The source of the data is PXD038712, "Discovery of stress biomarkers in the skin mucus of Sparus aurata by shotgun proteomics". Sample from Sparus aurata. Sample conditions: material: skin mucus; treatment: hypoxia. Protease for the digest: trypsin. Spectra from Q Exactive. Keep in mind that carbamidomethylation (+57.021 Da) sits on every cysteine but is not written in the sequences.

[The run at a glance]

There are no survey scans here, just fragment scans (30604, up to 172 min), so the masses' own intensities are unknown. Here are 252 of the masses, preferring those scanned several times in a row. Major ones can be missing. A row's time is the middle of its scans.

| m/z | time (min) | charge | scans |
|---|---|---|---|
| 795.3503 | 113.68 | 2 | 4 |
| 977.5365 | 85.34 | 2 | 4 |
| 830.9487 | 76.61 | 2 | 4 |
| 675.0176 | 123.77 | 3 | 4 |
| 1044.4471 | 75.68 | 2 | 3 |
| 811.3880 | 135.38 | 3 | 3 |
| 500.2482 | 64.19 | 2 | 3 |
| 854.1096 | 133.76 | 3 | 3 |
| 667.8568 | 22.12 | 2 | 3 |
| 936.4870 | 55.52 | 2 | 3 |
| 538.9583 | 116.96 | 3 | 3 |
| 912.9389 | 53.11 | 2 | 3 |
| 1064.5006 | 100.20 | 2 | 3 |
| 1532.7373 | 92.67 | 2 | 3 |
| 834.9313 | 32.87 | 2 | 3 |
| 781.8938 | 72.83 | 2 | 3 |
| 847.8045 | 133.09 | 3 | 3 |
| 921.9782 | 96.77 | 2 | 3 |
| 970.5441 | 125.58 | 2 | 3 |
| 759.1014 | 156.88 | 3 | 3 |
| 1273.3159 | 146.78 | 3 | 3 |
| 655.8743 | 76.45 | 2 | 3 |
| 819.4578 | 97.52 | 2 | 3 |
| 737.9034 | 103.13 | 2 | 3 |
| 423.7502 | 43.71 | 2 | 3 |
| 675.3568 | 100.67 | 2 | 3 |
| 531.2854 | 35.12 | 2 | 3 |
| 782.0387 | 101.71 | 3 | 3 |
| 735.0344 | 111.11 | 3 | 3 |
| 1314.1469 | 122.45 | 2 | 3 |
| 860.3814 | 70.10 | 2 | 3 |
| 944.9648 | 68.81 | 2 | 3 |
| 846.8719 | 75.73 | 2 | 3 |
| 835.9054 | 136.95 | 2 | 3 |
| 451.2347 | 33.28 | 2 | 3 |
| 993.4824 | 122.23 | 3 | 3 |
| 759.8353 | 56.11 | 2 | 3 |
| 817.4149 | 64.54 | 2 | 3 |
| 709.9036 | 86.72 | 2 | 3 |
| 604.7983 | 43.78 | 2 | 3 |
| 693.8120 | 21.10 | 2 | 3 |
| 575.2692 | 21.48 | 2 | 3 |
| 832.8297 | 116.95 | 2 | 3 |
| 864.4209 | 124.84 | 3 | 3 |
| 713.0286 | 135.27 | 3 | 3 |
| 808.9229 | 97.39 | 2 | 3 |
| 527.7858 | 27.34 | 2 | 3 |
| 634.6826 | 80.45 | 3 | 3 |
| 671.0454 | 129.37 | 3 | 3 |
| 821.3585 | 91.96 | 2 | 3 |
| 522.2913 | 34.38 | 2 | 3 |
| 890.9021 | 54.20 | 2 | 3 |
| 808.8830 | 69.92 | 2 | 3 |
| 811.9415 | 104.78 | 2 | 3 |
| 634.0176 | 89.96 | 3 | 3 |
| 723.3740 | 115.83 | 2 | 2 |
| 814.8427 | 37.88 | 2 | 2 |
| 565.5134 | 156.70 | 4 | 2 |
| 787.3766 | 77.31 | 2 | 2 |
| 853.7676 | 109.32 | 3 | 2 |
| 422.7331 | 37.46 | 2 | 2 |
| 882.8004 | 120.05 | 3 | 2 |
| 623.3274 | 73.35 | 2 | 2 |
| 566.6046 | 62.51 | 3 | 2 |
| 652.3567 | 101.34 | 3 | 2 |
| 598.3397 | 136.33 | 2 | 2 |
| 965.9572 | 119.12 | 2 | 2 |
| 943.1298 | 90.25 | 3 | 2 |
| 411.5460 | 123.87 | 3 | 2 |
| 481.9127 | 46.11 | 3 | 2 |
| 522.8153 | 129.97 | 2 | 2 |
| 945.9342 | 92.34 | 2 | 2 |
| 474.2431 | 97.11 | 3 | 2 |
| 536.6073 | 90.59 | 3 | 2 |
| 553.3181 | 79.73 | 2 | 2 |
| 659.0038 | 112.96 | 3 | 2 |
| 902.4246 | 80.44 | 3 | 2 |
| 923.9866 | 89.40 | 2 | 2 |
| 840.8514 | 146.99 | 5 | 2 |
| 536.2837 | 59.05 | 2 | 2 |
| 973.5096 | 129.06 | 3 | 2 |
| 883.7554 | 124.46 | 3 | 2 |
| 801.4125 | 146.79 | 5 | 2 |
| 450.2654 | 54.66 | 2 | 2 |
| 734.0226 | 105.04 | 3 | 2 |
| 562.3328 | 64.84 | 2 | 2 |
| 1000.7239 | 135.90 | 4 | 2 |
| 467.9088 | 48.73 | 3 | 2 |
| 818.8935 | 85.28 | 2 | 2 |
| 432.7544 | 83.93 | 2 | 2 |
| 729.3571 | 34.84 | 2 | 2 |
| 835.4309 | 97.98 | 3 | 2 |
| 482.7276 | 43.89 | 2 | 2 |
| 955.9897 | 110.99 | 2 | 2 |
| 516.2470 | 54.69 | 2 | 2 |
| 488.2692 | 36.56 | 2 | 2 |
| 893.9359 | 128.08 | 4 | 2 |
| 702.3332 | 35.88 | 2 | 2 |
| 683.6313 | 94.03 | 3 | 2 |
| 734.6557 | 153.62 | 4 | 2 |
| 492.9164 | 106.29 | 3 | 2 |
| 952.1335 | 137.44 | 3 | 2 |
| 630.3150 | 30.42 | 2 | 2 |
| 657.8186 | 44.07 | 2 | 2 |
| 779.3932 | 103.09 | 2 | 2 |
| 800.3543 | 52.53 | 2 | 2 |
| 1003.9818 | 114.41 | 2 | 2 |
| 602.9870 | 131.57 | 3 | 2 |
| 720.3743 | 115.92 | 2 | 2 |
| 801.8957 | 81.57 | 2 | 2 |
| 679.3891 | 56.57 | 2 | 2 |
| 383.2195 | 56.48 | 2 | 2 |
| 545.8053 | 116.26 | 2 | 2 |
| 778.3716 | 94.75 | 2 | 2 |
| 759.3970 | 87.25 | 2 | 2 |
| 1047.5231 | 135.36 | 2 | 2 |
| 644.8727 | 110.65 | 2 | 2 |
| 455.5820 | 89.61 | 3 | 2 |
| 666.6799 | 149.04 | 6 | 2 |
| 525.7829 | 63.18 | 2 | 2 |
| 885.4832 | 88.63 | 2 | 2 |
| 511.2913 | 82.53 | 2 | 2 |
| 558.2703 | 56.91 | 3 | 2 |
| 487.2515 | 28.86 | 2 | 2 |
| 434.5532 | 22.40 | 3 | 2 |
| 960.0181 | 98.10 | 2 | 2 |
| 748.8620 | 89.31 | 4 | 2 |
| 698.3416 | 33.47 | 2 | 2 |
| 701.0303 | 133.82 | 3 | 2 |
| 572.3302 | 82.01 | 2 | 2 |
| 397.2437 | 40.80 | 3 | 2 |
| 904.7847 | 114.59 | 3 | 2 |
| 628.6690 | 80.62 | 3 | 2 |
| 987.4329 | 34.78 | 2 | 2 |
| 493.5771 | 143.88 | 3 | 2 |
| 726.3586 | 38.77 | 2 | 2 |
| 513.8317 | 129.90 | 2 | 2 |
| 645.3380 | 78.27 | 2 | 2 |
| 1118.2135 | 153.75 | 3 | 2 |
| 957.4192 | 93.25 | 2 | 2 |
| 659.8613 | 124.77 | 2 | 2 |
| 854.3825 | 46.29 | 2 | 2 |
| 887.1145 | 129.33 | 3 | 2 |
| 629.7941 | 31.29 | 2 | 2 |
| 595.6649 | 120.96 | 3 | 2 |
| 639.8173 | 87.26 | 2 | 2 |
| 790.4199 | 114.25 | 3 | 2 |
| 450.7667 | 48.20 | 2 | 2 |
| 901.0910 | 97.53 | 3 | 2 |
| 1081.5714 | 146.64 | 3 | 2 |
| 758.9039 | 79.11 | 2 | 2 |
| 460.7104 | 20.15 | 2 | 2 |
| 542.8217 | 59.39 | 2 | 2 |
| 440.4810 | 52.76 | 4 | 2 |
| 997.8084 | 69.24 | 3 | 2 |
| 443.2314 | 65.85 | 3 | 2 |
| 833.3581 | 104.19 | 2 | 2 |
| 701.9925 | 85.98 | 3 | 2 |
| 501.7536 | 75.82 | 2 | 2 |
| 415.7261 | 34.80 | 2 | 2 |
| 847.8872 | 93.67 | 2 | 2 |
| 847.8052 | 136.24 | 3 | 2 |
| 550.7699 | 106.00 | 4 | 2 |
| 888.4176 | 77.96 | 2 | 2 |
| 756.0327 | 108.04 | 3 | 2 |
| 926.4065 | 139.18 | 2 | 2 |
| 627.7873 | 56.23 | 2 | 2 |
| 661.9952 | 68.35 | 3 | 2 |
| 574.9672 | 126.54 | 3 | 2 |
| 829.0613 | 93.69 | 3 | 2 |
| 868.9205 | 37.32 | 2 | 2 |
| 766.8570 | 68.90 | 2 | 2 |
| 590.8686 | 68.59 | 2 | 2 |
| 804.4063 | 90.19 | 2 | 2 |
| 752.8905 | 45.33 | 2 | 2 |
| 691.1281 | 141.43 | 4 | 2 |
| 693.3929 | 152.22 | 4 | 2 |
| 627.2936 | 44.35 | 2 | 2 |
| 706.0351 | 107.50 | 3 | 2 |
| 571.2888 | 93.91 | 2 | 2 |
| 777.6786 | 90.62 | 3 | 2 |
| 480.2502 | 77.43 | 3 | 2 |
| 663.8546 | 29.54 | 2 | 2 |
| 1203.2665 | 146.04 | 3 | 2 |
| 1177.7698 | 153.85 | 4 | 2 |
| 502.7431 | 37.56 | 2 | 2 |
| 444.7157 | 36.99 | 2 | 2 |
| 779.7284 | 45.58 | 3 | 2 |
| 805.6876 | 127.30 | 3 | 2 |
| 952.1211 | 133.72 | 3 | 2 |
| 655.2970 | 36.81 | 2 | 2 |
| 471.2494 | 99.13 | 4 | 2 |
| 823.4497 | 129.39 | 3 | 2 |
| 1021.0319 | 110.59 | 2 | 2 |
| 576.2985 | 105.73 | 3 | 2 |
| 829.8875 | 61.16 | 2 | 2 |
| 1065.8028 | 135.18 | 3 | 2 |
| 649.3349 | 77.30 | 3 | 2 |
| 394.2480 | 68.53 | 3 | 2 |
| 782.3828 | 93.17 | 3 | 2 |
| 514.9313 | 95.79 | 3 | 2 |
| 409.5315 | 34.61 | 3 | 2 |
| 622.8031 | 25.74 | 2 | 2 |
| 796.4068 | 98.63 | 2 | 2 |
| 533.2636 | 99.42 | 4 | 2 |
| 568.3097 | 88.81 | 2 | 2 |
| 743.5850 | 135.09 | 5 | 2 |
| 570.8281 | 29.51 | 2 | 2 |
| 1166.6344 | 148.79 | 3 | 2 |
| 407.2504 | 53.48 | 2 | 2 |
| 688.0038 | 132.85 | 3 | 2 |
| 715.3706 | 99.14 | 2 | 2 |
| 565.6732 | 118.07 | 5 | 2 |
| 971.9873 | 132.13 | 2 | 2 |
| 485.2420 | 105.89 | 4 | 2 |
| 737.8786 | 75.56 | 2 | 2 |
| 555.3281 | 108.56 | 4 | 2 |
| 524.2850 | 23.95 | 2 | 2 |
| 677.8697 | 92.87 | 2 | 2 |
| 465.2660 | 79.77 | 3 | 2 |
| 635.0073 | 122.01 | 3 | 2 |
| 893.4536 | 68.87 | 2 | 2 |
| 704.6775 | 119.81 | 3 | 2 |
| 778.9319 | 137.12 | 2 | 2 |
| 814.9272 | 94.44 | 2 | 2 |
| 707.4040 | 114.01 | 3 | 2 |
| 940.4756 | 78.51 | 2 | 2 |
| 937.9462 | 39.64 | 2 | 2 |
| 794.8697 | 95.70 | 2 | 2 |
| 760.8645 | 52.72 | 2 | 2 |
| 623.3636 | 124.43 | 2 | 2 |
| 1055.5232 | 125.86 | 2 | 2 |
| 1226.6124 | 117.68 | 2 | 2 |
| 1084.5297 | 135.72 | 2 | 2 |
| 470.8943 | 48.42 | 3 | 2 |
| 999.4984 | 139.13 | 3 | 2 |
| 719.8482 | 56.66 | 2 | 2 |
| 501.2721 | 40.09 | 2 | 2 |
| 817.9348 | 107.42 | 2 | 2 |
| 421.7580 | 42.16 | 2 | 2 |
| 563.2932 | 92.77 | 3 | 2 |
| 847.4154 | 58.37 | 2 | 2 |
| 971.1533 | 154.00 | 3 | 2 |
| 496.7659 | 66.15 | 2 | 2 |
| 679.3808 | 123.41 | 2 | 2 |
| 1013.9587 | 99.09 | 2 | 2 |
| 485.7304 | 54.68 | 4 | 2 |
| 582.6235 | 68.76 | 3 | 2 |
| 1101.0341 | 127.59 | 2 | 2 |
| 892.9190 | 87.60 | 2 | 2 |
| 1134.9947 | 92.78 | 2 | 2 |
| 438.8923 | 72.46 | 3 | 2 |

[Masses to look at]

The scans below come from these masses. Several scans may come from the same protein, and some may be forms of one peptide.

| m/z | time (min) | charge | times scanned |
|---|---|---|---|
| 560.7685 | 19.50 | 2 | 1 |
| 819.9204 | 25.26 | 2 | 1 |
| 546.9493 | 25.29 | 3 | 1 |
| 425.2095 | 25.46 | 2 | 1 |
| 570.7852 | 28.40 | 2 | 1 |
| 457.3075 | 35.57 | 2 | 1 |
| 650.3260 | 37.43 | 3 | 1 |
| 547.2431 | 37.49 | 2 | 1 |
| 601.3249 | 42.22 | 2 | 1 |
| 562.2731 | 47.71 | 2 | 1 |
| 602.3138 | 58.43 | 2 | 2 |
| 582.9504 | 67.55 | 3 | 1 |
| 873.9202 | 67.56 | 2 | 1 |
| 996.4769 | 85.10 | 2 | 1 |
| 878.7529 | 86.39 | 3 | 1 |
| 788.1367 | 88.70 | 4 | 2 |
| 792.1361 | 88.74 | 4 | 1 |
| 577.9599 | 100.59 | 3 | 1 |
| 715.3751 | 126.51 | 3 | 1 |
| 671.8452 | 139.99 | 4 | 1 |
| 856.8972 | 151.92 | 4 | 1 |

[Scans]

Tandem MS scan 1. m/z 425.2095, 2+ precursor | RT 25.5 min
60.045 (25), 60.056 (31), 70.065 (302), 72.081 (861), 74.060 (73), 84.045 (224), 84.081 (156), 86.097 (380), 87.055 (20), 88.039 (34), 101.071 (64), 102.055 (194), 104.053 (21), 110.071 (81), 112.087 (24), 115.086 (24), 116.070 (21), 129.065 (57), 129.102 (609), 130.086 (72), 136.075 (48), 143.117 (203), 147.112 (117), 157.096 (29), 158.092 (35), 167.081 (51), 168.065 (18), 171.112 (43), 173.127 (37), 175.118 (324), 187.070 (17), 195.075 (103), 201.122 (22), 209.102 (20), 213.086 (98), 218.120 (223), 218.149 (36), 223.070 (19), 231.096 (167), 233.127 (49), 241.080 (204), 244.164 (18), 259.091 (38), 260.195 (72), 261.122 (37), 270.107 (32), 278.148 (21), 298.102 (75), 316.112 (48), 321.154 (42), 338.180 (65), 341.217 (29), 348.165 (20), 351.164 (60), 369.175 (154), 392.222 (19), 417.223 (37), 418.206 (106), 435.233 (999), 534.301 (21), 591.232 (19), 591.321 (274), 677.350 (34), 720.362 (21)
Ion assignments: 175.12 y1 +R, 338.18 y2 +Y, 435.23 y3 +P, 534.30 y4 +V, 591.32 y5 +G, 720.36 y6 +E, 259.09 b2 +EE, 316.11 b3 +G, 158.09 y1-NH3, 321.15 y2-NH3, 417.22 y3-H2O, 418.21 y3-NH3, 241.08 b2-H2O, 298.10 b3-H2O, 102.06 a1, 231.10 a2, 129.10 int GV-CO, 157.10 int GV, 187.07 int EG, 233.13 int PY-CO, 261.12 int PY, 70.07 immonium P, 72.08 immonium V, 84.05 immonium E-H2O, 112.09 immonium R-NH3, 136.08 immonium Y
Rank 1: EEGVPYR
How sure: 0.99
Not ruled out: -
Source protein: Dihydrolipoyl dehydrogenase (DLD, A0A671UEK6)

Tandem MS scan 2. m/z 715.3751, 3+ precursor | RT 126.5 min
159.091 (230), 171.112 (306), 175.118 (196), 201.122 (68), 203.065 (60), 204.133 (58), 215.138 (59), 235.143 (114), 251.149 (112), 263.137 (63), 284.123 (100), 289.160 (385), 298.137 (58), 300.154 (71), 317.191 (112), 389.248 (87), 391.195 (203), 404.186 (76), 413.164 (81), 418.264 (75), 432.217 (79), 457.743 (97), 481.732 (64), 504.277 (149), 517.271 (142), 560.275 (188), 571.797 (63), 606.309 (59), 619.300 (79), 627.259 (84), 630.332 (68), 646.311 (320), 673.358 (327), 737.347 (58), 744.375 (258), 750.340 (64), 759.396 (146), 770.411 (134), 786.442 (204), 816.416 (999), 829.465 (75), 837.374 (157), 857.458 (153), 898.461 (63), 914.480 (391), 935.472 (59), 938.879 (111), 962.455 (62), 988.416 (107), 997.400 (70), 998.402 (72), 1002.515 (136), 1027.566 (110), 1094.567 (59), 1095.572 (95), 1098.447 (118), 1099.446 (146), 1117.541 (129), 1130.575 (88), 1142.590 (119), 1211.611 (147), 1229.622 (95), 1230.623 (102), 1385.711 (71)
Ion assignments: 175.12 y1 +R, 289.16 y2 +N, 404.19 y3 +D, 517.27 y4 +L, 646.31 y5 +E, 759.40 y6 +I, 816.42 y7 +G, 1002.52 y9 +SV, 1117.54 y10 +D, 1230.62 y11 +L, 630.33 b5, 744.38 b6 +N, 857.46 b7 +L, 914.48 b8 +G, 457.74 b8++, 1027.57 b9 +L, 1142.59 b10 +D, 571.80 b10++, 1229.62 b11 +S, 1385.71 b13 +VG, 898.46 y8-NH3, 1211.61 b11-H2O, 606.31 b11-H2O++, 829.47 a7, 171.11 int LG, 203.07 int DS, 300.15 int GIE
Rank 1: RPFTQNLGLDSVGIELDNR
How sure: 0.99
Not ruled out: -
Source protein: Dihydrolipoyl dehydrogenase (DLD, A0A671UEK6)

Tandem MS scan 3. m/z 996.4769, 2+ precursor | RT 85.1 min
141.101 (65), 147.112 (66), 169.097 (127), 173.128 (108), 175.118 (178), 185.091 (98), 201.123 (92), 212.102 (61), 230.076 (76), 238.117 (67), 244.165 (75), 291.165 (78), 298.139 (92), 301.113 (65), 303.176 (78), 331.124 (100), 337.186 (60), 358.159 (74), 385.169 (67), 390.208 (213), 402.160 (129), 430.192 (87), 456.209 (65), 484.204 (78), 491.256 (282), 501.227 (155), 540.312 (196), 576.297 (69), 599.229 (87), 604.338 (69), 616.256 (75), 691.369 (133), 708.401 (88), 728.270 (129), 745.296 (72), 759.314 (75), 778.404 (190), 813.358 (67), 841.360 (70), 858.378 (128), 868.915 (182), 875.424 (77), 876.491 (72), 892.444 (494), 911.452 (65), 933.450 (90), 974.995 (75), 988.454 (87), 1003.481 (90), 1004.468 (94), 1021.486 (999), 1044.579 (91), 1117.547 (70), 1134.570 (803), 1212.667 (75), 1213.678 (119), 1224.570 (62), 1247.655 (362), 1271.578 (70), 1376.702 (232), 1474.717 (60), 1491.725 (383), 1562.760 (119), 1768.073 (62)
Ion assignments: 175.12 y1 +R, 303.18 y2 +Q, 390.21 y3 +S, 491.26 y4 +T, 604.34 y5 +L, 691.37 y6 +S, 778.40 y7 +S, 892.44 y8 +N, 1021.49 y9 +E, 1134.57 y10 +I, 1247.66 y11 +L, 1376.70 y12 +E, 1491.73 y13 +D, 1562.76 y14 +A, 201.12 b2 +VT, 430.19 b4 +DN, 501.23 b5 +A, 616.26 b6 +D, 745.30 b7 +E, 858.38 b8 +L, 875.42 y8-NH3, 1003.48 y9-H2O, 1004.47 y9-NH3, 1117.55 y10-NH3, 298.14 b3-H2O, 484.20 b5-NH3, 599.23 b6-NH3, 728.27 b7-NH3, 841.36 b8-NH3, 173.13 a2, 230.08 int DN, 301.11 int DNA, 331.12 int TDN, 358.16 int DEL, 402.16 int TDNA
Rank 1: VTDNADELIENSSLTSQR
How sure: 0.99
Not ruled out: -
Source protein: Kinectin 1 (KTN1, A0A671USY5)

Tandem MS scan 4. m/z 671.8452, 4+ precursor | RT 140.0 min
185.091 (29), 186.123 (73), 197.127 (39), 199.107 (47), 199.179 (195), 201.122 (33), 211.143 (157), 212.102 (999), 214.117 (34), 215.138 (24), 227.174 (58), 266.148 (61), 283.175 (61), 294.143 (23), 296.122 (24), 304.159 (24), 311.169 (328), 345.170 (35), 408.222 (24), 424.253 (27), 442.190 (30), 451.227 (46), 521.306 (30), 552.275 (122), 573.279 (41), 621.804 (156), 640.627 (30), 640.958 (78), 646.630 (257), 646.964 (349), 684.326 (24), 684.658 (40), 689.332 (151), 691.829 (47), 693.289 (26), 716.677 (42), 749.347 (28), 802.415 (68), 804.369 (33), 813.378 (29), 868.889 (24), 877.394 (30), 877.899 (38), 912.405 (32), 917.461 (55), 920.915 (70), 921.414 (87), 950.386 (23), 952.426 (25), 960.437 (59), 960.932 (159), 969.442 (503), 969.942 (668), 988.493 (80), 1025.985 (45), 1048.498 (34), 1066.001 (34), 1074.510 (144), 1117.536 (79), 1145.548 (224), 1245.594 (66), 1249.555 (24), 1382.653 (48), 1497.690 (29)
Ion assignments: 304.16 y2 +ER, 451.23 y3 +F, 552.28 y4 +T, 689.33 y5 +H, 345.17 y5++, 802.42 y6 +L, 988.49 y7 +W, 1117.54 y8 +E, 1245.59 y9 +Q, 1382.65 y10 +H, 691.83 y10++, 877.39 y13++ +EQN, 920.92 y14++ +S, 969.44 y15++ +P, 646.63 y15+++, 1025.99 y16++ +L, 684.33 y16+++, 1074.51 y17++ +P, 716.68 y17+++, 227.17 b2 +LL, 804.37 y12-NH3++, 868.89 y13-NH3++, 912.41 y14-NH3++, 960.44 y15-H2O++, 960.93 y15-NH3++, 1066.00 y17-NH3++, 199.18 a2, 311.17 int PNV, 408.22 int PNVP, 424.25 int LPNV, 442.19 int PSEQ, 521.31 int PNVPL, 693.29 int PSEQNH, 646.96 y15+++ iso1, 684.66 y16+++ iso1, 877.90 y13++ iso1, 921.41 y14++ iso1, 969.94 y15++ iso1
Rank 1: LLPNVPLPSEQNHQEWLHTFER
How sure: 0.99
Not ruled out: -
Source protein: Kinectin 1 (KTN1, A0A671USY5)

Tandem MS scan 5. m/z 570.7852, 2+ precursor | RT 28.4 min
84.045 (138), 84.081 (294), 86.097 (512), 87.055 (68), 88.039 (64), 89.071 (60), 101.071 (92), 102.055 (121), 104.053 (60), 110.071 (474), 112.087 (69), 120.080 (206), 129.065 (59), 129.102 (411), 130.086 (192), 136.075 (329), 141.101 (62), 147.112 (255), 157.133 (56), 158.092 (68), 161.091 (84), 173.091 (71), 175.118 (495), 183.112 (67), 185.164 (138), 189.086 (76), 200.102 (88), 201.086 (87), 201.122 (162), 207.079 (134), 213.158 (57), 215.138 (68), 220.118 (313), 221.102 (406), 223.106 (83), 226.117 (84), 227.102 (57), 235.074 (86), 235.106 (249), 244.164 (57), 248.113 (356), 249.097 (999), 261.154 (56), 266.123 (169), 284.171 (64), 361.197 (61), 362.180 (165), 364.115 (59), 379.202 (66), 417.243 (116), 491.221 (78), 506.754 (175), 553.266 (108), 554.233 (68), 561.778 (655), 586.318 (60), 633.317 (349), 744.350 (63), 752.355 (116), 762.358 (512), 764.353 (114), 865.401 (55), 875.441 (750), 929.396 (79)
Ion assignments: 175.12 y1 +R, 417.24 y3 +LE, 633.32 y5 +SE, 762.36 y6 +E, 875.44 y7 +L, 506.75 y8++ +H, 266.12 b2 +QH, 379.20 b3 +L, 158.09 y1-NH3, 744.35 y6-H2O, 248.11 b2-H2O, 249.10 b2-NH3, 361.20 b3-H2O, 362.18 b3-NH3, 491.22 b4-NH3, 101.07 a1, 561.78 p-H2O++, 84.05 immonium E-H2O, 86.10 immonium L/I, 102.06 immonium E, 110.07 immonium H, 112.09 immonium R-NH3
Rank 1: QHLESELER
How sure: 0.99
Not ruled out: -
Source protein: Kinectin 1 (KTN1, A0A671USY5)

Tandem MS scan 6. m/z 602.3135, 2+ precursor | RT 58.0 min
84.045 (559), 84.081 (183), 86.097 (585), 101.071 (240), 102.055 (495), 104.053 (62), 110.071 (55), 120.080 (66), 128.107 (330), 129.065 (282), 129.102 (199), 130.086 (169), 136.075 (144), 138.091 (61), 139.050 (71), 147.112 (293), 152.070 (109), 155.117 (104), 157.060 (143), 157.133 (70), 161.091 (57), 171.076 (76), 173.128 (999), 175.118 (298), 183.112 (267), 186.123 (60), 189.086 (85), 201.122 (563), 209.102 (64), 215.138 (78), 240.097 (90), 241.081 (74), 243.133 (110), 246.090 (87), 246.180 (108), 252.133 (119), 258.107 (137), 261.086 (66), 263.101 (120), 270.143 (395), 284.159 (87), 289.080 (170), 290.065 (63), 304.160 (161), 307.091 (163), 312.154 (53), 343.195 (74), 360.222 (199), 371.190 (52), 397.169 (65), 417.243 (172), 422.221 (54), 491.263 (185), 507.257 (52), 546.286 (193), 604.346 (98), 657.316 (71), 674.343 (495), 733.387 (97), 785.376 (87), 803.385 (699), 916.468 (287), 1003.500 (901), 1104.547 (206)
Ion assignments: 175.12 y1 +R, 304.16 y2 +E, 417.24 y3 +I, 546.29 y4 +E, 674.34 y5 +Q, 803.39 y6 +E, 916.47 y7 +L, 1003.50 y8 +S, 1104.55 y9 +T, 201.12 b2 +VT, 657.32 y5-NH3, 785.38 y6-H2O, 183.11 b2-H2O, 270.14 b3-H2O, 173.13 a2, 161.09 int TS-CO, 171.08 int TS-H2O, 189.09 int TS, 215.14 int LE-CO, 240.10 int EQ-H2O, 243.13 int LE, 258.11 int EQ, 371.19 int LEQ, 84.05 immonium E-H2O, 86.10 immonium L/I, 101.07 immonium Q, 102.06 immonium E
Rank 1: VTSLEQEIER
How sure: 0.99
Not ruled out: -
Source protein: Kinectin 1 (KTN1, A0A671USY5)

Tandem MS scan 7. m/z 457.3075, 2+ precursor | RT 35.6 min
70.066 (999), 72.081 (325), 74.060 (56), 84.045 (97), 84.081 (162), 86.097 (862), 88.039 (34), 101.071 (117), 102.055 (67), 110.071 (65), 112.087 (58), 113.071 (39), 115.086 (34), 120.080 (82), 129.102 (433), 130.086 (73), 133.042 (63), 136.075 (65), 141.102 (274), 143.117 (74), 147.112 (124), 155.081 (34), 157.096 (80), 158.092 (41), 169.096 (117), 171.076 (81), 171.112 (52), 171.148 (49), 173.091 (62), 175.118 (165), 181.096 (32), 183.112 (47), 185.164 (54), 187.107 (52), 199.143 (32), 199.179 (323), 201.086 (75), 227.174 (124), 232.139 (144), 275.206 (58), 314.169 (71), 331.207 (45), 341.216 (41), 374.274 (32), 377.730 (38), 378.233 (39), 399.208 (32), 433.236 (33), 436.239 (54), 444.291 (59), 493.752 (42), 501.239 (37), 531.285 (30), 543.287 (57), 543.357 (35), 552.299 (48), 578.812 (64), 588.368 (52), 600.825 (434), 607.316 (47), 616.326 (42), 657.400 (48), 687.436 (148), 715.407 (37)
Ion assignments: 147.11 y1 +K, 275.21 y2 +K, 374.27 y3 +V, 588.37 y5 +VD, 687.44 y6 +V, 227.17 b2 +LI, 129.10 y1-H2O, 130.09 y1-NH3, 199.18 a2, 314.17 int VVD, 72.08 immonium V, 84.08 immonium K-NH3, 86.10 immonium L/I, 88.04 immonium D
Rank 1: LIVVDVKK
How sure: 0.99
Not ruled out: -
Source protein: Epithelial cell adhesion molecule (EPCAM, A0A671V6T6)

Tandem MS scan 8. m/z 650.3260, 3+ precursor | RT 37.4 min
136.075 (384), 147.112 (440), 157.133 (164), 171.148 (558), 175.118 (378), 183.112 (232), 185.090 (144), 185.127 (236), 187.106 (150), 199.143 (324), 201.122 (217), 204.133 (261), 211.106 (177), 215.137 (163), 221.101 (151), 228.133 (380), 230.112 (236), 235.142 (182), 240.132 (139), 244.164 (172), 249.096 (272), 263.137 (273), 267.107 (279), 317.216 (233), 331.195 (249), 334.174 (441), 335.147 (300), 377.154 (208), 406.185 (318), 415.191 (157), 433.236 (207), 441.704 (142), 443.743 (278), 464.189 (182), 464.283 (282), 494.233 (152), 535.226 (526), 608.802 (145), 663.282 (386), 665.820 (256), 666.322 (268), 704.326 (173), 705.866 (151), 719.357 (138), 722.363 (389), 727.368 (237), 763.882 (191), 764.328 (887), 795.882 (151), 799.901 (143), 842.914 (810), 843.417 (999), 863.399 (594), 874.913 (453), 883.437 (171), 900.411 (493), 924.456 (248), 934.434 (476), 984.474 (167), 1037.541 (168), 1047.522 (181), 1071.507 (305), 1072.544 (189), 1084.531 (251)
Ion assignments: 175.12 y1 +R, 335.15 y2 +C, 464.19 y3 +E, 535.23 y4 +A, 663.28 y5 +Q, 764.33 y6 +T, 863.40 y7 +V, 934.43 y8 +A, 1047.52 y9 +L, 795.88 y14++, 415.19 b7++, 900.41 b8 +A, 1084.53 b10 +LA, 665.82 y12-NH3++, 406.19 b7-H2O++, 441.70 b8-H2O++, 666.32 y12-NH3++ iso1
Rank 1: KNNENQTALAVTQAECR via the M+2 peak
How sure: 0.90
Not ruled out: -
Source protein: Kinectin 1 (KTN1, A0A671USY5)

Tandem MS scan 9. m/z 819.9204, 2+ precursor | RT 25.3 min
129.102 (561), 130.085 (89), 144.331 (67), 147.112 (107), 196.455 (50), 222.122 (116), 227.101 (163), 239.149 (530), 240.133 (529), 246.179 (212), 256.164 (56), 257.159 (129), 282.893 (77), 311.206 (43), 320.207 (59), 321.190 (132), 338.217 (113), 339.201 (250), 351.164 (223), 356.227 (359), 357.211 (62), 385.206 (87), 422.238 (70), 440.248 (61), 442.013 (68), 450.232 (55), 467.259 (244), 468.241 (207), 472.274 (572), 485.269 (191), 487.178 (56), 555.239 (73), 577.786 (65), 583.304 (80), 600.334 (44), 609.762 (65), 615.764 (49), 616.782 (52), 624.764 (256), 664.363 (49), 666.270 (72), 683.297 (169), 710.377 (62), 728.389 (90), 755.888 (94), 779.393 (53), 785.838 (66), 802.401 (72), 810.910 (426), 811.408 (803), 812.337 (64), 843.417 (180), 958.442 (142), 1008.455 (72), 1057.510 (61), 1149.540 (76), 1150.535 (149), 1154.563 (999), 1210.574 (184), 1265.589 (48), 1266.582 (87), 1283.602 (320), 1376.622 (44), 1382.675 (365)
Ion assignments: 147.11 y1 +K, 246.18 y2 +V, 472.27 y4 +PE, 600.33 y5 +Q, 728.39 y6 +Q, 843.42 y7 +D, 958.44 y8 +D, 1057.51 y9 +V, 1154.56 y10 +P, 577.79 y10++, 1283.60 y11 +E, 1382.68 y12 +V, 755.89 y13++ +K, 257.16 b2 +QK, 356.23 b3 +V, 485.27 b4 +E, 129.10 y1-H2O, 130.09 y1-NH3, 357.21 y3-H2O, 583.30 y5-NH3, 710.38 y6-H2O, 1265.59 y11-H2O, 1266.58 y11-NH3, 239.15 b2-H2O, 240.13 b2-NH3, 338.22 b3-H2O, 339.20 b3-NH3, 467.26 b4-H2O, 468.24 b4-NH3, 664.36 b6-NH3, 779.39 b7-NH3, 1149.54 b10-H2O, 1150.54 b10-NH3, 1376.62 b12-NH3, 810.91 p-H2O++, 811.41 p-NH3++, 227.10 int EP, 487.18 int DDQQ, 555.24 int PVDDQ, 683.30 int PVDDQQ
Rank 1: QKVEPVDDQQPEVK
How sure: 0.99
Not ruled out: -
Source protein: Kinectin 1 (KTN1, A0A671USY5)

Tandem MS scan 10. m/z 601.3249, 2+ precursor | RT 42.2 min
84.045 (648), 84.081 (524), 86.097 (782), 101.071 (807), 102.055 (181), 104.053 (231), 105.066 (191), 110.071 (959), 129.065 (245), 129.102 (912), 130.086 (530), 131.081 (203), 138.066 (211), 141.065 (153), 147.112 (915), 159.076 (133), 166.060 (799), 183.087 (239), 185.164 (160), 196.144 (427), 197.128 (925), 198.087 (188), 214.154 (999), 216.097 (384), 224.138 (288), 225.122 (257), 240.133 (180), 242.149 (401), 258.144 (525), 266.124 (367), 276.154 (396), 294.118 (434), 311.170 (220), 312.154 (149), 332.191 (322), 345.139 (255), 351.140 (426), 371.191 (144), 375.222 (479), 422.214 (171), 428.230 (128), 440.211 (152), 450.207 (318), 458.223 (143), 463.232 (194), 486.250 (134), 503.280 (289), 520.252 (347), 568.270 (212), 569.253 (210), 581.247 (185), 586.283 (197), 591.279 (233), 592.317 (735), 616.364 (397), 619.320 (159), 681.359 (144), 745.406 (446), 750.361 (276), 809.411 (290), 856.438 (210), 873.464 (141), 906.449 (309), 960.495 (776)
Ion assignments: 147.11 y1 +K, 276.15 y2 +E, 375.22 y3 +V, 503.28 y4 +Q, 616.36 y5 +L, 745.41 y6 +E, 873.46 y7 +Q, 960.50 y8 +S, 242.15 b2 +QL, 586.28 b5 +SQE, 129.10 y1-H2O, 130.09 y1-NH3, 258.14 y2-H2O, 486.25 y4-NH3, 856.44 y7-NH3, 428.23 y7-H2O++, 224.14 b2-H2O, 225.12 b2-NH3, 311.17 b3-H2O, 312.15 b3-NH3, 440.21 b4-NH3, 568.27 b5-H2O, 569.25 b5-NH3, 681.36 b6-H2O, 809.41 b7-H2O, 101.07 a1, 214.15 a2, 592.32 p-H2O++, 198.09 int SQ-H2O, 216.10 int SQ, 345.14 int SQE, 371.19 int QEL, 458.22 int LSQE, 84.05 immonium E-H2O, 84.08 immonium K-NH3, 86.10 immonium L/I, 102.06 immonium E
Rank 1: QLSQELQVEK
How sure: 0.99
Not ruled out: -
Source protein: Kinectin 1 (KTN1, A0A671USY5)

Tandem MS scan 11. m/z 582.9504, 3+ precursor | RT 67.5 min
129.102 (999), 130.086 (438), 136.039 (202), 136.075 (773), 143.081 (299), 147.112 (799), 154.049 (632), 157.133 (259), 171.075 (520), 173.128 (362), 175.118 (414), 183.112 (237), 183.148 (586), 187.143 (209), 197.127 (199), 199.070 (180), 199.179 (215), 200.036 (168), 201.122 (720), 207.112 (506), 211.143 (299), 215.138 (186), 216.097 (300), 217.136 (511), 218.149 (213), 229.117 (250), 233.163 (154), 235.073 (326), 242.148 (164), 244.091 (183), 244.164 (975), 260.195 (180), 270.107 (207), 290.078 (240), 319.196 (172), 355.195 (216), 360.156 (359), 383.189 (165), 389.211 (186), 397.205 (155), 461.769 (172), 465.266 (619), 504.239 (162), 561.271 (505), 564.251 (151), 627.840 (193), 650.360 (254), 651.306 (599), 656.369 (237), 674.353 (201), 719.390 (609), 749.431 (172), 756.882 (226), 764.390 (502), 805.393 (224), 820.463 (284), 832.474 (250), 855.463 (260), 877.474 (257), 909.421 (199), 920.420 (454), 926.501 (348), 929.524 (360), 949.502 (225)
Ion assignments: 147.11 y1 +K, 218.15 y2 +A, 319.20 y3 +T, 656.37 y6 +HSI, 855.46 y8 +AQ, 926.50 y9 +A, 627.84 y12++ +SLQ, 756.88 y14++ +EE, 235.07 b2 +SM[+15.9949], 129.10 y1-H2O, 130.09 y1-NH3, 201.12 y2-NH3, 171.08 b2-CH4SO
Rank 1: SM[+15.9949]EESLQAAQHSITAK
How sure: 0.99
Not ruled out: -
Source protein: Kinectin 1 (KTN1, A0A671USY5)

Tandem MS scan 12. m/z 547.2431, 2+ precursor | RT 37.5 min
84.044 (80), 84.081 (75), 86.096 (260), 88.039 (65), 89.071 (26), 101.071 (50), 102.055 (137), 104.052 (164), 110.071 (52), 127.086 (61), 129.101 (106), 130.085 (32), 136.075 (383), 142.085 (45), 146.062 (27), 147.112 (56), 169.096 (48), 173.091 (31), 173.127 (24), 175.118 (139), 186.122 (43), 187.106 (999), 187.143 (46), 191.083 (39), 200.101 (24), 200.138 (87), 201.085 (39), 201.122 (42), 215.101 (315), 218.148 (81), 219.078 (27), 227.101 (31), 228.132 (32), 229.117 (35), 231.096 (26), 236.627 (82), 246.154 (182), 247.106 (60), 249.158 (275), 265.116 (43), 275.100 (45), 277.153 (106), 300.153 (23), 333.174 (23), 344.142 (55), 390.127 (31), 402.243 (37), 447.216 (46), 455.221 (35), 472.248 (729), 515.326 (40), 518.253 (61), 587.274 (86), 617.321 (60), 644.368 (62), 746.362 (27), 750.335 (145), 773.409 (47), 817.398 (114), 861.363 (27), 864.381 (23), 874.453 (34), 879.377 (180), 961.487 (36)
Ion assignments: 175.12 y1 +R, 246.15 y2 +A, 472.25 y4 +PE, 236.63 y4++, 587.27 y5 +D, 750.34 y6 +Y, 879.38 y7 +E, 215.10 b2 +DV, 344.14 b3 +E, 455.22 y4-NH3, 861.36 y7-H2O, 88.04 a1, 187.11 a2, 173.09 int EA-CO, 201.09 int EA, 201.12 int VE-CO, 227.10 int PE, 229.12 int VE, 84.04 immonium E-H2O, 102.06 immonium E, 136.08 immonium Y
Rank 1: DVEYDPEAR
How sure: 0.99
Not ruled out: -
Source protein: Epithelial cell adhesion molecule (EPCAM, A0A671V6T6)

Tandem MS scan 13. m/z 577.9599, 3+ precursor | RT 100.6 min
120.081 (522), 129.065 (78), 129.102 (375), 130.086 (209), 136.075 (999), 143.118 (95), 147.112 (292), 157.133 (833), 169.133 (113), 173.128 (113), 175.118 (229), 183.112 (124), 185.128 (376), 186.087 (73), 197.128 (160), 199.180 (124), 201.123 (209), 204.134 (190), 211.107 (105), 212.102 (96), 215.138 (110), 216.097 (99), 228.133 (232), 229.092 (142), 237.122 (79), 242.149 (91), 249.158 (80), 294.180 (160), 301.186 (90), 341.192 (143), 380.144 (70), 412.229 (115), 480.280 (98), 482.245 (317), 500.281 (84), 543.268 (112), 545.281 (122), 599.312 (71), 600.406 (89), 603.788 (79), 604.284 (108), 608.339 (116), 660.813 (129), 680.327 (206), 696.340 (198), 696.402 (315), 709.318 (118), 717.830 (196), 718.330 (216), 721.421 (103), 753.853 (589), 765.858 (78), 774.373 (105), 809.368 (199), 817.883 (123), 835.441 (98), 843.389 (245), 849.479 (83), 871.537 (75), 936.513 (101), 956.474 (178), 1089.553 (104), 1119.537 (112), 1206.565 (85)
Ion assignments: 147.11 y1 +K, 204.13 y2 +G, 341.19 y3 +H, 412.23 y4 +A, 543.27 y5 +M, 680.33 y6 +H, 843.39 y7 +Y, 956.47 y8 +L, 1119.54 y9 +Y, 1206.57 y10 +S, 603.79 y10++, 717.83 y12++ +NN, 774.37 y13++ +L, 185.13 b2 +AL, 696.34 b12++, 129.10 y1-H2O, 130.09 y1-NH3, 709.32 y12-NH3++, 765.86 y13-NH3++, 157.13 a2, 228.13 int LN, 229.09 int NN, 136.08 immonium Y, 604.28 y10++ iso1, 718.33 y12++ iso1
Rank 1: ALLNNSYLYHMAHGK
How sure: 0.99
Not ruled out: -
Source protein: Dihydrolipoyl dehydrogenase (DLD, A0A671UEK6)

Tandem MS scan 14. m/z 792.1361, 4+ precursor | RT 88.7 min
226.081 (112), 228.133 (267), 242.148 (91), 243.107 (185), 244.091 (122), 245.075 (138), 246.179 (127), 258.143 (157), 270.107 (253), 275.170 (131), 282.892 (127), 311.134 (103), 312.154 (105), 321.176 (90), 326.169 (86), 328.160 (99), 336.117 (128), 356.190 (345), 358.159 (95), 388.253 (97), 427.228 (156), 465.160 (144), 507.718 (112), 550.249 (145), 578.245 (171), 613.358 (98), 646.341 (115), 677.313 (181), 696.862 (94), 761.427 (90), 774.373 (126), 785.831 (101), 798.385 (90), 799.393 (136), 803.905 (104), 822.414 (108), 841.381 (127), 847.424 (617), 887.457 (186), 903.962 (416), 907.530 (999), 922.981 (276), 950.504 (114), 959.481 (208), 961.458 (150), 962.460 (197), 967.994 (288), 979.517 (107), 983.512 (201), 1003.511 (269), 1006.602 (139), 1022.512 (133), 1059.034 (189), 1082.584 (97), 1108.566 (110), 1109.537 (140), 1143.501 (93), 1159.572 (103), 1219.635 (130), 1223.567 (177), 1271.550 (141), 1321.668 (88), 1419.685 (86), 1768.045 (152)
Ion assignments: 275.17 y2 +QK, 388.25 y3 +I, 646.34 y5 +EE, 983.51 y8 +SHI, 1082.58 y9 +V, 1219.64 y10 +H, 803.91 y14++, 847.42 y15++ +S, 903.96 y16++ +I, 967.99 y17++ +Q, 1003.51 y18++ +A, 228.13 b2 +NL, 356.19 b3 +Q, 427.23 b4 +A, 258.14 y2-NH3, 959.48 y17-NH3++, 1059.03 y19-NH3++, 328.16 int QAQ
Rank 1: NLQAQNESM[+15.9949]QAQISSQATHVSHIEEIQK
How sure: 0.99
Not ruled out: -
Source protein: Kinectin 1 (KTN1, A0A671USY5)
Looks chimeric with: GYDELVPHQISVVK [z=2] - 246.18 y2, 336.12 b3, 465.16 b4, 578.25 b5, 677.31 b6, 907.53 y8, 1006.60 y9

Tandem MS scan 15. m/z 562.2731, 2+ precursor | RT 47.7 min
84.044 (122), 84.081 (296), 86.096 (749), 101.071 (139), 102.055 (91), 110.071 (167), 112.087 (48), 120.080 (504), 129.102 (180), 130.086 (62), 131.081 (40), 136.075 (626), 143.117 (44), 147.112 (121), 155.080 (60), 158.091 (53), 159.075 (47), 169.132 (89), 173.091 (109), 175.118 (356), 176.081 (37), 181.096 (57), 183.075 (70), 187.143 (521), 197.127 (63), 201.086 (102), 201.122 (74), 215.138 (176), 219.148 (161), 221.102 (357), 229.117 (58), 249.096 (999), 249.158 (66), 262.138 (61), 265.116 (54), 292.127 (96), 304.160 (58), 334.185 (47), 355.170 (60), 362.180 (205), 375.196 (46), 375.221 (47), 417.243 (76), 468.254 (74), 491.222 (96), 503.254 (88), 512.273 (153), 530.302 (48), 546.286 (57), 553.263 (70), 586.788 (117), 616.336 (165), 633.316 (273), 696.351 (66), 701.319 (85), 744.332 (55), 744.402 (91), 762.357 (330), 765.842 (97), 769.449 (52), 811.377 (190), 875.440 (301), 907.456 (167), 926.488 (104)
Against scan 5, this peptide measures about 17.02 Da lighter. Recurring here: that scan's y1, y3, y5, y6 and y7. Shifted by that mass: that scan's b2 to 249.10, b3 to 362.18.
Ion assignments: 175.12 y1 +R, 304.16 y2 +E, 417.24 y3 +L, 546.29 y4 +E, 633.32 y5 +S, 762.36 y6 +E, 875.44 y7 +L, 249.10 b2 +[-17.0265]-QH, 362.18 b3 +L, 491.22 b4 +E, 158.09 y1-NH3, 84.04 a1, 221.10 a2, 334.19 a3, 553.26 p-H2O++, 86.10 immonium L/I, 101.07 immonium Q, 102.06 immonium E, 110.07 immonium H, 112.09 immonium R-NH3
Rank 1: [-17.0265]-QHLESELER
How sure: 0.99
Not ruled out: -
Source protein: Kinectin 1 (KTN1, A0A671USY5)

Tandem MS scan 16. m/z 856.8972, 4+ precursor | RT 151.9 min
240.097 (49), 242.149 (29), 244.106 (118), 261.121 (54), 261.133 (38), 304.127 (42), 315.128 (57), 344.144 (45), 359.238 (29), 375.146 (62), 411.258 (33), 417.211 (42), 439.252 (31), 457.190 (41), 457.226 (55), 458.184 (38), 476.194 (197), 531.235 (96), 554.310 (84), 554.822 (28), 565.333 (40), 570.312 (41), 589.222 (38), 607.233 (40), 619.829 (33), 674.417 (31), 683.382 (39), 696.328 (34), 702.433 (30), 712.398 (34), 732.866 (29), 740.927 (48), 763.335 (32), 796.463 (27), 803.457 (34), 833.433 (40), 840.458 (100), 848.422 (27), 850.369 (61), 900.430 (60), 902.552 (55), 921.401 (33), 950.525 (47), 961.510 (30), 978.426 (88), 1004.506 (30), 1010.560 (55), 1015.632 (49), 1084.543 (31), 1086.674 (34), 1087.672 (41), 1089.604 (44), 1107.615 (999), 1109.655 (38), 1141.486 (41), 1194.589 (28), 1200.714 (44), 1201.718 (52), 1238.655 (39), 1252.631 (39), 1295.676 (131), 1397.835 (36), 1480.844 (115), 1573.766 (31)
Ion assignments: 359.24 y3 +IAR, 763.34 y6 +CED, 850.37 y7 +S, 921.40 y8 +A, 978.43 y9 +G, 1141.49 y10 +Y, 1194.59 b13, 1004.51 b21++
Rank 1: MLGAHIVGTGAGEMINEAALAM[+15.9949]EYGASCEDIAR
How sure: 0.55
Not ruled out: MLGAHIVGTGAGEM[+15.9949]INEAALAMEYGASCEDIAR (0.20); M[+15.9949]LGAHIVGTGAGEMINEAALAMEYGASCEDIAR (0.10)
Same sequence; the site is what is uncertain.
Source protein: Dihydrolipoyl dehydrogenase (DLD, A0A671UEK6)

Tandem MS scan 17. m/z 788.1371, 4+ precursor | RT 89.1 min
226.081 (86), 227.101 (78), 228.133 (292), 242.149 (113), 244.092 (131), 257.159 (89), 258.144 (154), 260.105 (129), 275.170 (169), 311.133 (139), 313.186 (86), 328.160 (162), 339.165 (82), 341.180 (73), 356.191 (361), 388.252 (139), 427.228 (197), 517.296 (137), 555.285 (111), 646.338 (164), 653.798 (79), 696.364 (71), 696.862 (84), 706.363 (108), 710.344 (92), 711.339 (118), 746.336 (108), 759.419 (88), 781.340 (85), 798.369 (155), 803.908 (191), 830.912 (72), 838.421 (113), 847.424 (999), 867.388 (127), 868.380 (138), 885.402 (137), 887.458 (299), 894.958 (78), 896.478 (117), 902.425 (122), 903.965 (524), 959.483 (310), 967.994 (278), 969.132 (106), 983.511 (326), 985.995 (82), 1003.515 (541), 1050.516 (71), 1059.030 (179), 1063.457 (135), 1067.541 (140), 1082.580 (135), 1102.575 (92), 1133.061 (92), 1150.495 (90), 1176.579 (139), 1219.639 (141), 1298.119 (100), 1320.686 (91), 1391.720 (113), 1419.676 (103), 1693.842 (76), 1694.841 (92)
Relative to scan 14, this peptide measures about 16.00 Da lighter. Shared peaks include scan 14's y8, y9, y10, y14++, y15++, y16++, y17++ and y18++.
Ion assignments: 275.17 y2 +QK, 388.25 y3 +I, 517.30 y4 +E, 646.34 y5 +E, 759.42 y6 +I, 896.48 y7 +H, 983.51 y8 +S, 1082.58 y9 +V, 1219.64 y10 +H, 1320.69 y11 +T, 1391.72 y12 +A, 696.36 y12++, 803.91 y14++ +SQ, 1693.84 y15 +S, 847.42 y15++, 903.97 y16++ +I, 967.99 y17++ +Q, 1003.52 y18++ +A, 1067.54 y19++ +Q, 1133.06 y20++ +M, 1176.58 y21++ +S, 1298.12 y23++ +NE, 228.13 b2 +NL, 356.19 b3 +Q, 427.23 b4 +A, 555.29 b5 +Q, 798.37 b7 +NE, 885.40 b8 +S, 257.16 y2-H2O, 258.14 y2-NH3, 838.42 y15-H2O++, 894.96 y16-H2O++, 959.48 y17-NH3++, 1059.03 y19-NH3++, 339.17 b3-NH3, 781.34 b7-NH3, 867.39 b8-H2O, 868.38 b8-NH3, 226.08 int NE-H2O, 242.15 int LQ, 244.09 int NE, 260.11 int MQ, 313.19 int LQA, 328.16 int QAQ, 696.86 y12++ iso1, 1694.84 y15 iso1
Rank 1: NLQAQNESMQAQISSQATHVSHIEEIQK
How sure: 0.99
Not ruled out: -
Source protein: Kinectin 1 (KTN1, A0A671USY5)

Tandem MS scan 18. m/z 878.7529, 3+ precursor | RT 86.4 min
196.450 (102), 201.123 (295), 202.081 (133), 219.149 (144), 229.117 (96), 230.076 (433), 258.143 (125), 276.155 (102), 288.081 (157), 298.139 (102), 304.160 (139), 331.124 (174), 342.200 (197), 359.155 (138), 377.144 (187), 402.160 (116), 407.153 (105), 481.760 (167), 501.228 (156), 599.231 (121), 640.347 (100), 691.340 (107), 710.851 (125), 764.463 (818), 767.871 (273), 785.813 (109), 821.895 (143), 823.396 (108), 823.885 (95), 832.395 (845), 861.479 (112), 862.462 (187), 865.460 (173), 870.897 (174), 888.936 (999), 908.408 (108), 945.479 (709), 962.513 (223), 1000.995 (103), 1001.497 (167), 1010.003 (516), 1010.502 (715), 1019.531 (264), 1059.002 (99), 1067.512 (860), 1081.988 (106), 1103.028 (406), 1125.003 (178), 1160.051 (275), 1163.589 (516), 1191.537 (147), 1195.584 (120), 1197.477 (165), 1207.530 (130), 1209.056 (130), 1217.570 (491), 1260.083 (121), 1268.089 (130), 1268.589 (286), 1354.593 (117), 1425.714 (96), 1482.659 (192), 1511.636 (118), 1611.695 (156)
Relative to scan 3, this peptide measures about 642.30 Da heavier. Shared peaks include scan 3's b2 and b5. Moved by the same mass: scan 3's y2 to 945.48 (y7 here).
Ion assignments: 945.48 y7, 710.85 y12++, 767.87 y13++ +N, 832.40 y14++ +E, 888.94 y15++ +I, 1010.00 y17++ +EL, 1067.51 y18++ +D, 1103.03 y19++ +A, 1160.05 y20++ +N, 1217.57 y21++ +D, 1268.09 y22++ +T, 201.12 b2 +VT, 501.23 b5 +DNA, 823.40 y14-H2O++, 823.89 y14-NH3++, 1001.00 y17-H2O++, 1059.00 y18-NH3++, 1209.06 y21-NH3++, 298.14 b3-H2O, 599.23 b6-NH3, 202.08 int NS, 229.12 int ID, 331.12 int TDN, 402.16 int TDNA, 1001.50 y17-H2O++ iso1, 1010.50 y17++ iso1, 1268.59 y22++ iso1
Rank 1: VTDNADELIENSSLTSQREEIDR
How sure: 0.99
Not ruled out: -
Source protein: Kinectin 1 (KTN1, A0A671USY5)
Looks chimeric with: DNFWLTREEYQEK [z=2] - 230.08 b2, 276.16 y2, 377.14 b3, 1191.54 b9, 1195.58 y9, 1354.59 b10, 1482.66 b11, 1611.70 b12

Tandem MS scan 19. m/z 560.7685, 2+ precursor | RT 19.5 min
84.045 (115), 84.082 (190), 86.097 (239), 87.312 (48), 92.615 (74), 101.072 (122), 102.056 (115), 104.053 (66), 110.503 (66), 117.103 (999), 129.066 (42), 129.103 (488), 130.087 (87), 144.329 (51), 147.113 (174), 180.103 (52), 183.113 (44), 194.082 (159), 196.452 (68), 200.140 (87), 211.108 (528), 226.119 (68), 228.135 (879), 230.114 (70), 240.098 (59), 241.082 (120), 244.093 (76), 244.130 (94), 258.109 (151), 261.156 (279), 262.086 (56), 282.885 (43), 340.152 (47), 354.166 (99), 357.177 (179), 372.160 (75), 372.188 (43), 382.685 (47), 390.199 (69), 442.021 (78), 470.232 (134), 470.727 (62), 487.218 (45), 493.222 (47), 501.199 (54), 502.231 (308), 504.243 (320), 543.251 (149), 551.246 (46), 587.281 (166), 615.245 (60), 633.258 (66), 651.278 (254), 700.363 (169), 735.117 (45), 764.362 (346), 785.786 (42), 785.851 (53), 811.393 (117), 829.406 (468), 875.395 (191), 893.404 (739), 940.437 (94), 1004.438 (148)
Ion assignments: 147.11 y1 +K, 261.16 y2 +N, 390.20 y3 +E, 504.24 y4 +N, 651.28 y5 +M[+15.9949], 764.36 y6 +L, 382.69 y6++, 893.40 y7 +E, 228.14 b2 +VQ, 357.18 b3 +E, 129.10 y1-H2O, 130.09 y1-NH3, 244.13 y2-NH3, 372.19 y3-H2O, 487.22 y4-NH3, 587.28 y5-CH4SO, 700.36 y6-CH4SO, 829.41 y7-CH4SO, 875.40 y7-H2O, 1004.44 y8-NH3, 502.23 y8-H2O++, 211.11 b2-NH3, 340.15 b3-NH3, 200.14 a2, 230.11 int QE-CO, 240.10 int QE-H2O, 244.09 int NE, 258.11 int QE, 262.09 int M[+15.9949]N, 84.05 immonium E-H2O, 84.08 immonium K-NH3, 86.10 immonium L/I, 101.07 immonium Q, 102.06 immonium E, 104.05 immonium M
Rank 1: VQELM[+15.9949]NENK
How sure: 0.99
Not ruled out: -
Source protein: Kinectin 1 (KTN1, A0A671USY5)

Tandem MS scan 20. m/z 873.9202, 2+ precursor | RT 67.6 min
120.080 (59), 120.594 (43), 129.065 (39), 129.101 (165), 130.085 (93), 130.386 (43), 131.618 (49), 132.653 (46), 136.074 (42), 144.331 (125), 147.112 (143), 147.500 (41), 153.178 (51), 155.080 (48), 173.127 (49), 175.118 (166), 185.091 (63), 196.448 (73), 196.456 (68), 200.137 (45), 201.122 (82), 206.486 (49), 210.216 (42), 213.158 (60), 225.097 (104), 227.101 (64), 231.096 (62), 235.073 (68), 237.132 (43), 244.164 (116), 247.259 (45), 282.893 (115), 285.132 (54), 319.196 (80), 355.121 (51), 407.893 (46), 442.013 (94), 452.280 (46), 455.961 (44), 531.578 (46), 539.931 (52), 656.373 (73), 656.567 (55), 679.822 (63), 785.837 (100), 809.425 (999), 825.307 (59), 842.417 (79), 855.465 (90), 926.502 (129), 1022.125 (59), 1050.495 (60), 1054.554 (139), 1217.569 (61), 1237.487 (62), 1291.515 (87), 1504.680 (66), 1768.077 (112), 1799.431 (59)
Same neutral mass as scan 11, at another charge and at about the same time. Shared peaks include scan 11's b2, y1, y3, y6, y8 and y9.
Ion assignments: 147.11 y1 +K, 319.20 y3 +TA, 656.37 y6 +HSI, 855.47 y8 +AQ, 926.50 y9 +A, 1054.55 y10 +Q, 235.07 b2 +SM[+15.9949], 129.10 y1-H2O, 130.09 y1-NH3, 200.14 y2-H2O, 201.12 y2-NH3
Rank 1: SM[+15.9949]EESLQAAQHSITAK
How sure: 0.90
Not ruled out: -
Source protein: Kinectin 1 (KTN1, A0A671USY5)

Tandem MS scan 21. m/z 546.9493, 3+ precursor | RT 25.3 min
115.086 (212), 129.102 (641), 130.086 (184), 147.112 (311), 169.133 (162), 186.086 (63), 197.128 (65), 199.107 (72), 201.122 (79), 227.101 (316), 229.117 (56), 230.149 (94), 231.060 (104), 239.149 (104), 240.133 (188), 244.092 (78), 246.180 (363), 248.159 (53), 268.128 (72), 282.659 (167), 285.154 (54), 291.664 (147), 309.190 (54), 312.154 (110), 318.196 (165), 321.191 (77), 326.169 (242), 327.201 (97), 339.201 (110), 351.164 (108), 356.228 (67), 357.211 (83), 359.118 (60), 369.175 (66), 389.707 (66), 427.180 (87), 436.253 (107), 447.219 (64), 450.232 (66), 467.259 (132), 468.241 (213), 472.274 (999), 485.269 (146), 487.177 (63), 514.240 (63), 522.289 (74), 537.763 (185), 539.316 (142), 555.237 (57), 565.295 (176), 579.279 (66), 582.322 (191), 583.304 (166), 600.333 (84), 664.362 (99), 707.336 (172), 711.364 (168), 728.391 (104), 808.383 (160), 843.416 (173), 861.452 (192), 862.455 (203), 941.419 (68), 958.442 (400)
Same neutral mass as scan 9, in a different charge state and at about the same time. The peaks in common include that scan's b4, y1, y2, y4, y5, y6, y7 and y8.
Ion assignments: 147.11 y1 +K, 246.18 y2 +V, 472.27 y4 +PE, 600.33 y5 +Q, 728.39 y6 +Q, 843.42 y7 +D, 958.44 y8 +D, 356.23 b3 +QKV, 485.27 b4 +E, 582.32 b5 +P, 291.66 b5++, 129.10 y1-H2O, 130.09 y1-NH3, 357.21 y3-H2O, 583.30 y5-NH3, 711.36 y6-NH3, 941.42 y8-NH3, 239.15 b2-H2O, 240.13 b2-NH3, 339.20 b3-NH3, 467.26 b4-H2O, 468.24 b4-NH3, 565.30 b5-NH3, 282.66 b5-H2O++, 664.36 b6-NH3, 389.71 b7-H2O++, 447.22 b8-H2O++, 169.13 int PV-CO, 197.13 int PV, 199.11 int EP-CO, 201.12 int VE-CO, 227.10 int EP, 229.12 int VE, 231.06 int DD, 244.09 int DQ, 312.15 int PVD, 326.17 int VEP, 359.12 int DDQ, 427.18 int PVDD, 487.18 int DDQQ, 555.24 int PVDDQ
Rank 1: QKVEPVDDQQPEVK
How sure: 0.99
Not ruled out: -
Source protein: Kinectin 1 (KTN1, A0A671USY5)

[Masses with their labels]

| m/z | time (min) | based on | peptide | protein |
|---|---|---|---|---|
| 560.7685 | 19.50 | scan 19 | VQELM[+15.9949]NENK | KTN1 |
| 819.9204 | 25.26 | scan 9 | QKVEPVDDQQPEVK | KTN1 |
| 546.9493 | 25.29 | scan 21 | QKVEPVDDQQPEVK | KTN1 |
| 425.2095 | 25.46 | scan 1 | EEGVPYR | DLD |
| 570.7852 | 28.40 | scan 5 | QHLESELER | KTN1 |
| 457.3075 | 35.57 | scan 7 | LIVVDVKK | EPCAM |
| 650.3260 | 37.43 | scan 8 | KNNENQTALAVTQAECR via the M+2 peak | KTN1 |
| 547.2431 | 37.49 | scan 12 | DVEYDPEAR | EPCAM |
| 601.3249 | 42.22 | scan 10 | QLSQELQVEK | KTN1 |
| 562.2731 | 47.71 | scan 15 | [-17.0265]-QHLESELER | KTN1 |
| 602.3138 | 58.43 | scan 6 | VTSLEQEIER | KTN1 |
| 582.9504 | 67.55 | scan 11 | SM[+15.9949]EESLQAAQHSITAK | KTN1 |
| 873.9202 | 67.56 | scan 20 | SM[+15.9949]EESLQAAQHSITAK | KTN1 |
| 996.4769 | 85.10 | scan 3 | VTDNADELIENSSLTSQR | KTN1 |
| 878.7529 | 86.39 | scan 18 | VTDNADELIENSSLTSQREEIDR | KTN1 |
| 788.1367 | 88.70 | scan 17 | NLQAQNESMQAQISSQATHVSHIEEIQK | KTN1 |
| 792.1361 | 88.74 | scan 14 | NLQAQNESM[+15.9949]QAQISSQATHVSHIEEIQK | KTN1 |
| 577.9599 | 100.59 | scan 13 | ALLNNSYLYHMAHGK | DLD |
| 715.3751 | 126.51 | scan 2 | RPFTQNLGLDSVGIELDNR | DLD |
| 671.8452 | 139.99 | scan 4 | LLPNVPLPSEQNHQEWLHTFER | KTN1 |
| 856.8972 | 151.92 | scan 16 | MLGAHIVGTGAGEMINEAALAM[+15.9949]EYGASCEDIAR (site uncertain) | DLD |

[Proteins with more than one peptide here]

- Scans 1, 2, 13 and 16: 4 peptides of Dihydrolipoyl dehydrogenase (DLD, A0A671UEK6). These scans cover residues 89-103, 315-333, 410-416 and 449-481 of its 508 residues.
- Scans 3, 4, 5, 6, 8, 9, 10, 11, 14, 15, 17, 18, 19, 20 and 21: 11 peptides of Kinectin 1 (KTN1, A0A671USY5). These scans cover residues 225-238, 397-406, 624-660, 803-818, 935-951, 957-978, 1062-1071, 1086-1094 and 1179-1201 of its 1242 residues.
- Scans 7 and 12: 2 peptides of Epithelial cell adhesion molecule (EPCAM, A0A671V6T6). These scans cover residues 185-201 of its 308 residues.